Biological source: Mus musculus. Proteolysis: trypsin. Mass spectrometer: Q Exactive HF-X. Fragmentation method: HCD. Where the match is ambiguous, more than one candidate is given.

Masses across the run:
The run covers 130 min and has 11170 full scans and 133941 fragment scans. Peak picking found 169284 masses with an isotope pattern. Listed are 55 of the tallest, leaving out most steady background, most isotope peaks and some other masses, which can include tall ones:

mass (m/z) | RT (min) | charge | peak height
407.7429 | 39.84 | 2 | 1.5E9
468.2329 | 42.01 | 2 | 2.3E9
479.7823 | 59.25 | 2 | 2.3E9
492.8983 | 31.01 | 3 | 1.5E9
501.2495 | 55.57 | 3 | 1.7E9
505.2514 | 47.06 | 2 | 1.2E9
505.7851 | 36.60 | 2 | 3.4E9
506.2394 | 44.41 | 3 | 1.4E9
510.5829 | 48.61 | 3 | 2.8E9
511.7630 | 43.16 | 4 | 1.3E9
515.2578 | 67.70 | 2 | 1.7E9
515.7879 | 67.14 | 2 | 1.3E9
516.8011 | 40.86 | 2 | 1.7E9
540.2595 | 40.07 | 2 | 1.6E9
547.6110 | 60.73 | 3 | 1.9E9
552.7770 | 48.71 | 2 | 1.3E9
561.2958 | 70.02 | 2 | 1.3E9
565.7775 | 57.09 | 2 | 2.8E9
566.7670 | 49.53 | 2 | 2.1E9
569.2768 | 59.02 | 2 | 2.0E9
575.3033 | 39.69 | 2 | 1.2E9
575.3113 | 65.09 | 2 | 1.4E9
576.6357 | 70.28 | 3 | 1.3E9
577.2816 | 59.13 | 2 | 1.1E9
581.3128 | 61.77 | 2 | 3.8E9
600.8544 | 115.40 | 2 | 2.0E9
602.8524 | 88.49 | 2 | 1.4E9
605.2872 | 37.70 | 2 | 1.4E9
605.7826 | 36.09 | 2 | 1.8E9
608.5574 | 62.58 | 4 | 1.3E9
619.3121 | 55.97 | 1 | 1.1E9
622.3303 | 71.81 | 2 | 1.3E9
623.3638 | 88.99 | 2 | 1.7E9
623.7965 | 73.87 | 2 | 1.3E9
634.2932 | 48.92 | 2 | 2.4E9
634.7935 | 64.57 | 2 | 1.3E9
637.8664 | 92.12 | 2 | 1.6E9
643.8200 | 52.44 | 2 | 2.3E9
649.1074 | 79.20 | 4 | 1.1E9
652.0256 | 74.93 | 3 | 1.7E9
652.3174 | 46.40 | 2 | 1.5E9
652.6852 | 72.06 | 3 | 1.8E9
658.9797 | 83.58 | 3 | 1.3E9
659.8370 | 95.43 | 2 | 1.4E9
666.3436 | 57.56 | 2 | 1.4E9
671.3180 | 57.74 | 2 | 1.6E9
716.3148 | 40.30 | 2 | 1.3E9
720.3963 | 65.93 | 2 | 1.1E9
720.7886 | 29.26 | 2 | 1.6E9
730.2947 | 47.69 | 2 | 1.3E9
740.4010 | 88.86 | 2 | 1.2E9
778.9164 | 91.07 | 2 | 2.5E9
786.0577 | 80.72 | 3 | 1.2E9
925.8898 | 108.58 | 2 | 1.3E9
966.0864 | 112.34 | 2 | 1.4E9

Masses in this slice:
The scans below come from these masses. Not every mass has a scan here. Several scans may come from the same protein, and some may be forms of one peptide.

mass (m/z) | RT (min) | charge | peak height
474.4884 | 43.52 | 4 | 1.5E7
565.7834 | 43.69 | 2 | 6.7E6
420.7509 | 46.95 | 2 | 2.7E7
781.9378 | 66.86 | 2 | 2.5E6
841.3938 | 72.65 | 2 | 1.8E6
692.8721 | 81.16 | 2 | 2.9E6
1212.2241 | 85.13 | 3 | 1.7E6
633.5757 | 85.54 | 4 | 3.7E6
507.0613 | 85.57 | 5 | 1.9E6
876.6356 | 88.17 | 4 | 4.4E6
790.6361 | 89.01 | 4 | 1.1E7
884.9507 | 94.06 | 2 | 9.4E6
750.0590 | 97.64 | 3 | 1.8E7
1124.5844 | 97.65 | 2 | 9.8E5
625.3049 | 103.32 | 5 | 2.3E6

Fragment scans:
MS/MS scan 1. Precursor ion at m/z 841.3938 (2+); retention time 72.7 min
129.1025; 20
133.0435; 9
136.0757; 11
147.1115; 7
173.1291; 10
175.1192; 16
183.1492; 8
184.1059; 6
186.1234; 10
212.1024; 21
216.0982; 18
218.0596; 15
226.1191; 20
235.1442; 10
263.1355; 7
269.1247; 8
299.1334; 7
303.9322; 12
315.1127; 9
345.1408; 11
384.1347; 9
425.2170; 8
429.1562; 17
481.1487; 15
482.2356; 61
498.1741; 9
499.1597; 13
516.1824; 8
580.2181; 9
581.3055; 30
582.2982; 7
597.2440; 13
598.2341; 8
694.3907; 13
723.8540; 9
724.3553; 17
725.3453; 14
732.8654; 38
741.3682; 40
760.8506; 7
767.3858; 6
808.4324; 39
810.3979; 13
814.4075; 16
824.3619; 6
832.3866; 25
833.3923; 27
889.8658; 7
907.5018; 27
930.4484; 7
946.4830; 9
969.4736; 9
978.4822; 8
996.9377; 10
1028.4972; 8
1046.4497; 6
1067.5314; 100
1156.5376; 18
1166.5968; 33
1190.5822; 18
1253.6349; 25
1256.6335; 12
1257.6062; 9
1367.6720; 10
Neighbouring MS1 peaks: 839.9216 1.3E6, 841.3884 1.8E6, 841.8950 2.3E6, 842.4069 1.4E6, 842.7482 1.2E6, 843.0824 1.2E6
Best candidate: C(+57.02)GPNSVC(+57.02)VNLVGSYR
P(correct): 99%
Alternatives: none
Peak assignments: {"133.04": "a1", "136.08": "immonium Y", "175.12": "y1", "212.10": "internal PN", "218.06": "b2", "269.12": "internal GPN", "299.13": "internal PNS", "315.11": "b3", "425.22": "y3", "429.16": "b4", "482.24": "y4", "498.17": "b5-H2O", "499.16": "b5-NH3", "516.18": "b5", "581.31": "y5", "597.24": "b6-H2O", "598.23": "b6-NH3", "694.39": "y6", "724.36": "y13-NH3++", "732.87": "y13++", "808.43": "y7", "832.39": "prec-H2O++", "907.50": "y8", "1067.53": "y9", "1166.60": "y10", "1253.63": "y11", "1367.67": "y12"}

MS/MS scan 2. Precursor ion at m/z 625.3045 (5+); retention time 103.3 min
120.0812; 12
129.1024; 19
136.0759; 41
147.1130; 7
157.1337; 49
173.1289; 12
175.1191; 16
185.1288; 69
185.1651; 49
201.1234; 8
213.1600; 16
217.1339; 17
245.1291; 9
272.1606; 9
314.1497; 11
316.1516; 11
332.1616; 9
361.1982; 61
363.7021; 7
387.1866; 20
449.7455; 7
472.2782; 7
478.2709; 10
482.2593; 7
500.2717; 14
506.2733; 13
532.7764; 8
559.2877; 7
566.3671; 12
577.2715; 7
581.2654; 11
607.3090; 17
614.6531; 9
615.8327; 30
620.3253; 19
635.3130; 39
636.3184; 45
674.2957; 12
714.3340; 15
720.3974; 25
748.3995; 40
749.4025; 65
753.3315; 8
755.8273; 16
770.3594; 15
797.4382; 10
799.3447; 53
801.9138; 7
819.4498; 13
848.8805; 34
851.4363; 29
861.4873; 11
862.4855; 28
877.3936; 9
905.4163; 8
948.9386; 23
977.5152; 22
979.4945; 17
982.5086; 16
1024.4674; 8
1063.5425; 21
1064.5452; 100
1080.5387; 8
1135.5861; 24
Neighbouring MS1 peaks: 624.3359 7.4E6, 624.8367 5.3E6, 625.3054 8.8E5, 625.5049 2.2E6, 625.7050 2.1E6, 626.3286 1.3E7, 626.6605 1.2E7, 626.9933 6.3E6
Best candidate: VIQNHLNYPFSIVSYADHFYHTDWR
P(correct): 99%
Alternatives: none
Peak assignments: {"120.08": "immonium F", "136.08": "immonium Y", "175.12": "y1", "185.17": "a2", "213.16": "b2", "314.15": "internal PFS-H2O", "332.16": "internal PFS", "361.20": "y2", "577.27": "y4", "581.27": "y8++", "674.30": "y10++", "714.33": "y5", "755.83": "y11++", "799.34": "y12++", "819.45": "b7", "848.88": "y13++", "877.39": "y6", "905.42": "y14++", "948.94": "y15++", "982.51": "b8", "1024.47": "y7"}

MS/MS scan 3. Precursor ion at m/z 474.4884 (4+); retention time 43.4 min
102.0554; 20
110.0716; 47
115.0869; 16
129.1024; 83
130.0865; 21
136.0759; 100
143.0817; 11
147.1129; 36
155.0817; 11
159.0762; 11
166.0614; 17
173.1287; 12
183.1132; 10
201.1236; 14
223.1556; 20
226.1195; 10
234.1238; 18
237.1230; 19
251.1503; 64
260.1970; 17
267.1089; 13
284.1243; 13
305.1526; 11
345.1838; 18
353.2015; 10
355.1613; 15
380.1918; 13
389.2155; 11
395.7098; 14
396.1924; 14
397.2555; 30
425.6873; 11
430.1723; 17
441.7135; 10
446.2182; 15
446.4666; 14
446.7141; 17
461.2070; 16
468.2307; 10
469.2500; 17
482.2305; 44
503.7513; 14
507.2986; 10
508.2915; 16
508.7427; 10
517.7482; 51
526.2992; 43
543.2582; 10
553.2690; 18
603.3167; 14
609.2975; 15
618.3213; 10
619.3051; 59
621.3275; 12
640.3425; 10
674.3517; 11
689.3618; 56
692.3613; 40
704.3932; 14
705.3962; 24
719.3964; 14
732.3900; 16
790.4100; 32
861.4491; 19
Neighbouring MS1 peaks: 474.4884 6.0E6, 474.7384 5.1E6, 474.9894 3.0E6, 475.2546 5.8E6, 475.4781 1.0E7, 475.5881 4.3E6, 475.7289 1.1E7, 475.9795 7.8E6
Best candidate: LHDKDPGEAAATYEHIK
P(correct): 99%
Alternatives: none
Peak assignments: {"102.06": "immonium E", "110.07": "immonium H", "115.09": "internal AA-CO", "129.10": "y1-H2O", "130.09": "y1-NH3", "136.08": "immonium Y", "143.08": "internal AA", "147.11": "y1", "155.08": "internal PG", "223.16": "a2", "251.15": "b2", "260.20": "y2", "267.11": "internal EH", "284.12": "internal PGE", "305.15": "b5++", "345.18": "y5++", "355.16": "internal PGEA", "380.19": "internal EHI", "395.71": "y6++", "397.26": "y3", "430.17": "internal YEH", "446.22": "y16++++", "446.47": "y16++++ 13C", "446.71": "b8++", "482.23": "b9++", "508.29": "y4-H2O", "508.74": "b10-H2O++", "517.75": "b10++", "526.30": "y4", "543.26": "internal YEHI", "553.27": "b11++", "609.30": "b5", "689.36": "y5", "790.41": "y6", "861.45": "y7"}
Probably co-isolated: KLYESALTENQK/3 at m/z 475.25, with y3 389.22, y5 619.31, b5 621.33, b6 692.36, y6 732.39

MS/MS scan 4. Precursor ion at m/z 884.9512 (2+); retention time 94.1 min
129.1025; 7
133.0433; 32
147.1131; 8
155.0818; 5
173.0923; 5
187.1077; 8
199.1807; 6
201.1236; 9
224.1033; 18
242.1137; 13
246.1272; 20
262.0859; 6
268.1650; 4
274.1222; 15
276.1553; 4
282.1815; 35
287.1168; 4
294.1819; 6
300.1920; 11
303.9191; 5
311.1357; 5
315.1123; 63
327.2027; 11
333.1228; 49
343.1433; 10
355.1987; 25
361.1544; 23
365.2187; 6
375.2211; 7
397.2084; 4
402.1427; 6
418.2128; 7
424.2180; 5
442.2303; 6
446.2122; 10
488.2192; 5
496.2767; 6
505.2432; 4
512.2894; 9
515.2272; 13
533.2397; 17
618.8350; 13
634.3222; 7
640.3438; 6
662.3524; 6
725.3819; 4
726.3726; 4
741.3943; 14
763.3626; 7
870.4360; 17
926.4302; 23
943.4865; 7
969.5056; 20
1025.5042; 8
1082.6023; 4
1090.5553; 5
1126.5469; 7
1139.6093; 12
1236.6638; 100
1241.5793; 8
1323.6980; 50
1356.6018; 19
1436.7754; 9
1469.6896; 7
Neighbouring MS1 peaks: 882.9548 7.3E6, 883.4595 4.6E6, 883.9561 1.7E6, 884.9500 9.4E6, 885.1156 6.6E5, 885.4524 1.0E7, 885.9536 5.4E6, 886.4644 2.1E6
Best candidate: ATC(+57.02)ISPGLVETQFAFK
P(correct): 99%
Alternatives: none
Peak assignments: {"129.10": "y1-H2O", "133.04": "immonium C(cam)", "147.11": "y1", "155.08": "b2-H2O", "173.09": "b2", "201.12": "internal IS", "224.10": "internal SPG-H2O", "242.11": "internal SPG", "246.13": "internal C(+57.02)I-CO", "262.09": "internal TC(+57.02)", "268.17": "internal PGL", "274.12": "internal C(+57.02)I", "294.18": "y2", "315.11": "b3-H2O", "333.12": "b3", "343.14": "internal C(+57.02)IS-H2O", "355.20": "internal ISPG", "361.15": "internal C(+57.02)IS", "365.22": "y3", "418.21": "a4", "446.21": "b4", "496.28": "internal PGLVE", "505.24": "a5", "512.29": "y4", "515.23": "b5-H2O", "533.24": "b5", "618.84": "y11++", "640.34": "y5", "662.35": "y12++", "741.39": "y6", "870.44": "y7", "969.51": "y8", "1139.61": "y10", "1236.66": "y11", "1323.70": "y12", "1436.78": "y13"}

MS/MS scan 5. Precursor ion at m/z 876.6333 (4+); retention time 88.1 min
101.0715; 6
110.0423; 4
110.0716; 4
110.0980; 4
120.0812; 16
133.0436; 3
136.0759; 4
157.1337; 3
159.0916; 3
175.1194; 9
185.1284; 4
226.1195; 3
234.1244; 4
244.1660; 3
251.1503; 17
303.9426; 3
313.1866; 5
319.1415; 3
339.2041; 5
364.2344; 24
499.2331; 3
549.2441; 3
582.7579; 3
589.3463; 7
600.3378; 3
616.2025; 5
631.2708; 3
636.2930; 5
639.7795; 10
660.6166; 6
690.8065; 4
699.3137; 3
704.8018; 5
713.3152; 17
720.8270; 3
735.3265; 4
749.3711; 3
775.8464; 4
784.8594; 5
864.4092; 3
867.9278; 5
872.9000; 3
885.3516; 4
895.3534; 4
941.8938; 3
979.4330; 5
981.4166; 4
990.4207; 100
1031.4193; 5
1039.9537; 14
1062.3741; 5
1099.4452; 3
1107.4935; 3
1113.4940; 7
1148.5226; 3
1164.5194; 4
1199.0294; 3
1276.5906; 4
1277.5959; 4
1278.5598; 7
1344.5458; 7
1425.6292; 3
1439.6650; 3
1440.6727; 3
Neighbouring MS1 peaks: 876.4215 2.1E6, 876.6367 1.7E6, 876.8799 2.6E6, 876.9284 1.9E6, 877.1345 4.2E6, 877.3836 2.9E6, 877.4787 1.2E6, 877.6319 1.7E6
Best candidate: IHIPQC(+57.02)DDQGNFVPLQC(+57.02)HGSTGFC(+57.02)WC(+57.02)VDR
P(correct): 99%
Alternatives: none
Peak assignments: {"101.07": "immonium Q", "110.07": "immonium H", "120.08": "immonium F", "133.04": "immonium C(cam)", "159.09": "immonium W", "175.12": "y1", "226.12": "internal PQ", "251.15": "b2", "319.14": "internal GNF", "339.20": "internal IPQ", "364.23": "b3", "499.23": "internal IPQC(+57.02)", "549.24": "y4", "582.76": "b10++", "589.35": "b5", "616.20": "internal PQC(+57.02)DD", "631.27": "b11-NH3++", "636.29": "internal PLQC(+57.02)H", "639.78": "b11++", "660.62": "y16+++", "704.80": "b12-NH3++", "713.32": "b12++", "735.33": "y5", "749.37": "b6", "864.41": "b7", "867.93": "b15++", "885.35": "y14++", "895.35": "y6", "941.89": "y15++", "979.43": "b8", "981.42": "y16-H2O++", "990.42": "y16++", "1039.95": "y17++", "1099.45": "y8", "1107.49": "b9", "1113.49": "y18++", "1164.52": "b10", "1199.03": "y20++", "1278.56": "b11", "1344.55": "y11", "1425.63": "b12"}

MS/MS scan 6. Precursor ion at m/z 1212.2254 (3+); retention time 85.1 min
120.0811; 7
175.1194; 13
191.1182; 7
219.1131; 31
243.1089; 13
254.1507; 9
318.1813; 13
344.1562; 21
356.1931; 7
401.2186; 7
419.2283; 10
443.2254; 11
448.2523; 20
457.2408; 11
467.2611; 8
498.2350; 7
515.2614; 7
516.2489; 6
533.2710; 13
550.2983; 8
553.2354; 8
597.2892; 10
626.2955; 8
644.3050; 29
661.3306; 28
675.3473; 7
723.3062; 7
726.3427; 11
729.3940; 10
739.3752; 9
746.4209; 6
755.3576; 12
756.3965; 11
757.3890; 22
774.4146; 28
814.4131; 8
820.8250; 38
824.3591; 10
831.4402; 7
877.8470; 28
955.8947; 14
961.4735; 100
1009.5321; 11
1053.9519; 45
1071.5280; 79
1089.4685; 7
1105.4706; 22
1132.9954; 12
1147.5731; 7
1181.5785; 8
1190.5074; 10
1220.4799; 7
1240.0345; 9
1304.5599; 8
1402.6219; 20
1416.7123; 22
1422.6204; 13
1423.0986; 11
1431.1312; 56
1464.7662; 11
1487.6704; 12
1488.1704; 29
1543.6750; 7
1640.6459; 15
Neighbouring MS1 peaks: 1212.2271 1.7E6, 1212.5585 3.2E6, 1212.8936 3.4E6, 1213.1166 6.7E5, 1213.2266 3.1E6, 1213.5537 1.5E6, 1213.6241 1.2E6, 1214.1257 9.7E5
Best candidate: FAVTNQIGPVEVDSAPVGVNPC(+57.02)YDGSHTC(+57.02)DTTAR
P(correct): 99%
Alternatives: none
Peak assignments: {"120.08": "immonium F", "175.12": "y1", "191.12": "a2", "219.11": "b2", "243.11": "internal NQ", "254.15": "internal GPV", "318.18": "b3", "344.16": "internal TNQ", "356.19": "internal NQI", "401.22": "b4-H2O", "419.23": "b4", "443.23": "internal VTNQ", "448.25": "y4", "457.24": "internal TNQI", "467.26": "internal PVGVN", "515.26": "b5-H2O", "516.25": "b5-NH3", "533.27": "b5", "553.24": "y10++", "644.31": "b6-NH3", "661.33": "b6", "723.31": "y6", "746.42": "a7", "756.40": "b7-H2O", "757.39": "b7-NH3", "774.41": "b7", "814.41": "b8-NH3", "820.83": "y14++", "824.36": "y7", "831.44": "b8", "877.85": "y15++", "955.89": "y17++", "1053.95": "y19++", "1089.47": "y20++", "1105.47": "y10", "1133.00": "y21++", "1190.51": "y22++", "1240.03": "y23++", "1304.56": "y24++", "1402.62": "y26++", "1422.62": "y27-NH3++", "1431.13": "y27++", "1487.67": "y28++", "1488.17": "y28++ 13C", "1640.65": "y14"}
Probably co-isolated: GLIPGSLQNEPTASVPPQSDVYR/2 at m/z 1213.13, with y8 961.47, b10 1009.53, y10 1147.57, y13 1416.71, b15 1464.77

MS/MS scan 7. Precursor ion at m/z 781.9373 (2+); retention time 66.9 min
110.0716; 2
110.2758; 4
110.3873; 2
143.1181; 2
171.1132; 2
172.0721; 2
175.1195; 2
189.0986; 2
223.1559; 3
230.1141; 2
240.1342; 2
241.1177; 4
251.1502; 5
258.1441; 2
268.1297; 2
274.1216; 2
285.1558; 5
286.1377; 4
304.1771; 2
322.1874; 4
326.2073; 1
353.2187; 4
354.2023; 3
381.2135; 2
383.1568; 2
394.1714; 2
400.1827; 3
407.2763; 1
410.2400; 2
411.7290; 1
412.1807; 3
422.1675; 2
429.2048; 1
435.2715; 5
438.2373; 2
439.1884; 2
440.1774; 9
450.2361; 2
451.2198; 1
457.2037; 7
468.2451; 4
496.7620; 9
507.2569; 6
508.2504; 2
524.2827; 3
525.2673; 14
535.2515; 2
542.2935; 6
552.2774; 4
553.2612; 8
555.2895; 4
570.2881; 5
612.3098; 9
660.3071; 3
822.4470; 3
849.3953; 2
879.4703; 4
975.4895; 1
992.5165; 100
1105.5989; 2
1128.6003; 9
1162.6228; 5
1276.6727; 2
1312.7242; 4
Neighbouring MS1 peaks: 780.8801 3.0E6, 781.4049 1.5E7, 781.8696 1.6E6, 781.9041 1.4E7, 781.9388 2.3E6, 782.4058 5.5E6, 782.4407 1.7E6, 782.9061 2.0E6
Best candidate: HLAIPATQQLTVDR
P(correct): 90%
Alternatives: none
Peak assignments: {"110.07": "immonium H", "175.12": "y1", "223.16": "a2", "251.15": "b2", "304.18": "b3-H2O", "322.19": "b3", "407.28": "a4", "435.27": "b4", "1128.60": "y10", "1312.72": "y12"}

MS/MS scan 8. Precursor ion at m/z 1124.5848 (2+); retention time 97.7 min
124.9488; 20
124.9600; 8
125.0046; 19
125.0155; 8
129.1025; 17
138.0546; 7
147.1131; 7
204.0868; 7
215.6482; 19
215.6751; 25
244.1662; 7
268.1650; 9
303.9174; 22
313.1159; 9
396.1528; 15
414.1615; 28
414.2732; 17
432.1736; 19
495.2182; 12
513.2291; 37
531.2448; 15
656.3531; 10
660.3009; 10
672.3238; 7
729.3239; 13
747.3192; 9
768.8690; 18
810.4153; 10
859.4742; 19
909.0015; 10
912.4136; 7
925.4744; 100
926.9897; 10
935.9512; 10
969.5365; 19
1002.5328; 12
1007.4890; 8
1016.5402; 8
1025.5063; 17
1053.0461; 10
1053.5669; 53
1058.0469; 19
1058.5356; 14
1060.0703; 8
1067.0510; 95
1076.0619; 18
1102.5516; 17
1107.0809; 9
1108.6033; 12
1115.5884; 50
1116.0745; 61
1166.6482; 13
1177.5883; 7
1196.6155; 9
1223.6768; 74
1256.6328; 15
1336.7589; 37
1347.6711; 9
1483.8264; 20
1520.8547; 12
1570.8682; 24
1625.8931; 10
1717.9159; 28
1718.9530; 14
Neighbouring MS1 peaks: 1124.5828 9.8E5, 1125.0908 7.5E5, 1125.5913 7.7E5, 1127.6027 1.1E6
Best candidate: ESNTVFSFLGLKPRPASTAEP
P(correct): 99%
Alternatives: none
Peak assignments: {"313.12": "b3-H2O", "414.16": "b4-H2O", "432.17": "b4", "513.23": "b5-H2O", "531.24": "b5", "660.30": "b6-H2O", "672.32": "y7", "747.32": "b7-H2O", "810.42": "y8-H2O", "859.47": "y16++", "909.00": "y17++", "912.41": "b8", "925.47": "y9", "1002.53": "b19++", "1007.49": "b9-H2O", "1016.54": "y19++", "1025.51": "b9", "1053.57": "y10", "1058.05": "b20-H2O++", "1058.54": "b20-NH3++", "1060.07": "y20++", "1067.05": "b20++", "1115.59": "prec-H2O++", "1116.07": "prec-NH3++", "1166.65": "y11", "1177.59": "b11-H2O", "1223.68": "y12", "1336.76": "y13", "1483.83": "y14", "1570.87": "y15", "1717.92": "y16"}

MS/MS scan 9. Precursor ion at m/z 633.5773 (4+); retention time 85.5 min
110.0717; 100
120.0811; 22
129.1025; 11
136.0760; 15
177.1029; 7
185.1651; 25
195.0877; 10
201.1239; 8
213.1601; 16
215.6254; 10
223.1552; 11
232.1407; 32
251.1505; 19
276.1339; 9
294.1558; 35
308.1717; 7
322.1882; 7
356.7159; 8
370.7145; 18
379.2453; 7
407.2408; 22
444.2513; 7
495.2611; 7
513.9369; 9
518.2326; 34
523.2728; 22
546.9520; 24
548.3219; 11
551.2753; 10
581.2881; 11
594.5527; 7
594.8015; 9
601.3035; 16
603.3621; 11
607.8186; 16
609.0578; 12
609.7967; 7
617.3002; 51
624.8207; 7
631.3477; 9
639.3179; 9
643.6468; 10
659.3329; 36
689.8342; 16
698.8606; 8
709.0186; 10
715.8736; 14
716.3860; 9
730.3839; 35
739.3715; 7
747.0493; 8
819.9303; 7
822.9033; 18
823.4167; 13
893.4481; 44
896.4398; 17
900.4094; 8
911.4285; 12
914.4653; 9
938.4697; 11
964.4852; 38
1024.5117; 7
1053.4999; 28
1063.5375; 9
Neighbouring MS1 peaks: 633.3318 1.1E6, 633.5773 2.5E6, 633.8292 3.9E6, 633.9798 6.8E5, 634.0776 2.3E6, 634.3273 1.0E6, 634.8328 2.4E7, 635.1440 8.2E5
Best candidate: VGHIPVHFTDVDLHAYIVGNDGR
P(correct): 99%
Alternatives: none
Peak assignments: {"110.07": "immonium H", "120.08": "immonium F", "129.10": "a2", "136.08": "immonium Y", "185.17": "internal IV-CO", "195.09": "internal GH", "213.16": "internal IV", "223.16": "internal HI-CO", "232.14": "y2", "251.15": "internal HI", "294.16": "b3", "308.17": "internal GHI", "322.19": "internal LHA", "370.71": "b7++", "379.25": "a4", "407.24": "b4", "444.25": "b8++", "518.23": "y5", "523.27": "b14+++", "546.95": "b15+++", "551.28": "y10++", "594.55": "y21++++", "594.80": "y21++++ 13C", "601.30": "b16+++", "603.36": "b6", "607.82": "y11++", "617.30": "y6", "643.65": "y17+++", "659.33": "b12++", "709.02": "y19+++", "715.87": "b13++", "730.38": "y7", "819.93": "b15++", "822.90": "y15++", "893.45": "y8", "896.44": "y16++", "964.49": "y9"}

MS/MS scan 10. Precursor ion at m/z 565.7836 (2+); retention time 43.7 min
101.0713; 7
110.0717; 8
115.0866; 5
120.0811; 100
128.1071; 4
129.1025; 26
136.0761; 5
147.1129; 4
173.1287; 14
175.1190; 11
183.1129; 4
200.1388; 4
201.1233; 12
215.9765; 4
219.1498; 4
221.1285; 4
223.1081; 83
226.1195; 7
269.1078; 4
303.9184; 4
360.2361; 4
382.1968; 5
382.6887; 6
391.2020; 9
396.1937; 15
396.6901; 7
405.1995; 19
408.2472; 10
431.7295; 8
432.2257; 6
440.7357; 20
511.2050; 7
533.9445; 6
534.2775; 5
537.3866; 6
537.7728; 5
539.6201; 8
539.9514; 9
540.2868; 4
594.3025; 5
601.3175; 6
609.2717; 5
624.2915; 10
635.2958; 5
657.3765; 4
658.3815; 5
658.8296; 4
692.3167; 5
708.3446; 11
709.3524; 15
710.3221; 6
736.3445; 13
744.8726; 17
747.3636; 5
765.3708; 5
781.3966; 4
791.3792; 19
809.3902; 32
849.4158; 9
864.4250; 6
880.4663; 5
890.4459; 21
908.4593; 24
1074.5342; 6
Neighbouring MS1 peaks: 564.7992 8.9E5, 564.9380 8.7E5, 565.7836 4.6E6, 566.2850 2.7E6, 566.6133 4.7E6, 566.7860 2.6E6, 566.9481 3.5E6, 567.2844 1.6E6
Best candidate: VTQQHNTVFG
P(correct): 99%
Alternatives: none
Peak assignments: {"101.07": "immonium Q", "110.07": "immonium H", "120.08": "immonium F", "173.13": "a2", "183.11": "b2-H2O", "201.12": "b2", "223.11": "y2", "396.19": "b7-H2O++", "396.69": "b7-NH3++", "405.20": "b7++", "594.30": "b5", "708.34": "b6", "781.40": "a7", "791.38": "b7-H2O", "809.39": "b7", "880.47": "a8", "890.45": "b8-H2O", "908.46": "b8"}
Probably co-isolated: MHNQIPQITC(+57.02)DGKR/3 at m/z 566.61, with y1 175.12, b2 269.11, y3 360.24, b4 511.21, b5 624.29, y5 635.30, y6 736.34, y9 1074.53

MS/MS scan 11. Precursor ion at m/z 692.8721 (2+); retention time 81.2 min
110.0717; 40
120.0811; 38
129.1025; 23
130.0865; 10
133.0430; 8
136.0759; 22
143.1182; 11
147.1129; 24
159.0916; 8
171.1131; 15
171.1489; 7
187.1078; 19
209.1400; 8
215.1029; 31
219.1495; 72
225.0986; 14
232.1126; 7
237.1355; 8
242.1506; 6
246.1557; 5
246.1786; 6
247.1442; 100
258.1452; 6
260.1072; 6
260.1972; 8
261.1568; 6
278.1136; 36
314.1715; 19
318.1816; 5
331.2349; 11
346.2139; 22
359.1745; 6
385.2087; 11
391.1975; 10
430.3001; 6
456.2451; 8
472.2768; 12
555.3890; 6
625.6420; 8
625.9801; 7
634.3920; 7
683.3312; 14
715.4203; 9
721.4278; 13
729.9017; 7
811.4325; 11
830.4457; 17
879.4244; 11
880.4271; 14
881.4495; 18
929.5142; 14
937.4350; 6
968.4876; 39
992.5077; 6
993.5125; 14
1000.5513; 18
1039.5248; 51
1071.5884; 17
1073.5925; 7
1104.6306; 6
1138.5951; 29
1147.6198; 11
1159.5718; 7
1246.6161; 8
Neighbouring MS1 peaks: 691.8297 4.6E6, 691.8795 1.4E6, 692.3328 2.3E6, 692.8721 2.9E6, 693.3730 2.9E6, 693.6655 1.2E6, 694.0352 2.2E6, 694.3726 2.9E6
Best candidate: VFVASC(+57.02)SGFVAIK
P(correct): 99%
Alternatives: none
Peak assignments: {"120.08": "immonium F", "129.10": "y1-H2O", "130.09": "y1-NH3", "133.04": "immonium C(cam)", "143.12": "internal VA-CO", "147.11": "y1", "171.11": "internal VA", "219.15": "a2", "247.14": "b2", "258.15": "internal VAS", "260.20": "y2", "318.18": "internal FVA", "331.23": "y3", "346.21": "b3", "391.20": "internal SGFV", "430.30": "y4", "634.39": "y6", "721.43": "y7", "881.45": "y8", "968.49": "y9", "1039.52": "y10", "1138.60": "y11"}

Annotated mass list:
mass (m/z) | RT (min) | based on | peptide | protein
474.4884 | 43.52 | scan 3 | LHDKDPGEAAATYEHIK | Dhrs11
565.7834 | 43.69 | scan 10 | VTQQHNTVFG | Gmpr
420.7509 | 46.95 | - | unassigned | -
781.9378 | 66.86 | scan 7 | HLAIPATQQLTVDR | Nid2
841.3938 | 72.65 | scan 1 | C(+57.02)GPNSVC(+57.02)VNLVGSYR | Nid2
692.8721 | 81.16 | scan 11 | VFVASC(+57.02)SGFVAIK | Sh3bgrl2
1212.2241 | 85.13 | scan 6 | FAVTNQIGPVEVDSAPVGVNPC(+57.02)YDGSHTC(+57.02)DTTAR | Nid2
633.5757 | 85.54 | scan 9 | VGHIPVHFTDVDLHAYIVGNDGR | Nid2
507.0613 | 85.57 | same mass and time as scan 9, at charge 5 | VGHIPVHFTDVDLHAYIVGNDGR | Nid2
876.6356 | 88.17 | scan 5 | IHIPQC(+57.02)DDQGNFVPLQC(+57.02)HGSTGFC(+57.02)WC(+57.02)VDR | Nid2
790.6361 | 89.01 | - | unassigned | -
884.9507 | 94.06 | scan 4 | ATC(+57.02)ISPGLVETQFAFK | Dhrs11
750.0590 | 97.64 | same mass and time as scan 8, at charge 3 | ESNTVFSFLGLKPRPASTAEP | Sh3bgrl2
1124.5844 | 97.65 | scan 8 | ESNTVFSFLGLKPRPASTAEP | Sh3bgrl2
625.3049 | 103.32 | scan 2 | VIQNHLNYPFSIVSYADHFYHTDWR | Nid2

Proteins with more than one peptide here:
- Scans 1, 2, 5, 6, 7 and 9: 6 peptides of Nidogen-2 (Nid2, O88322). These scans cover residues 565-587, 738-751, 765-798, 835-849, 986-1014 and 1338-1362 of its 1403 residues.
- Scans 3 and 4: 2 peptides of Dehydrogenase/reductase SDR family member 11 (Dhrs11, Q3U0B3). These scans cover residues 193-225 of its 260 residues.
- Scans 8 and 11: 2 peptides of SH3 domain-binding glutamic acid-rich-like protein 2 (Sh3bgrl2, Q8BG73). These scans cover residues 5-17 and 87-107 of its 107 residues.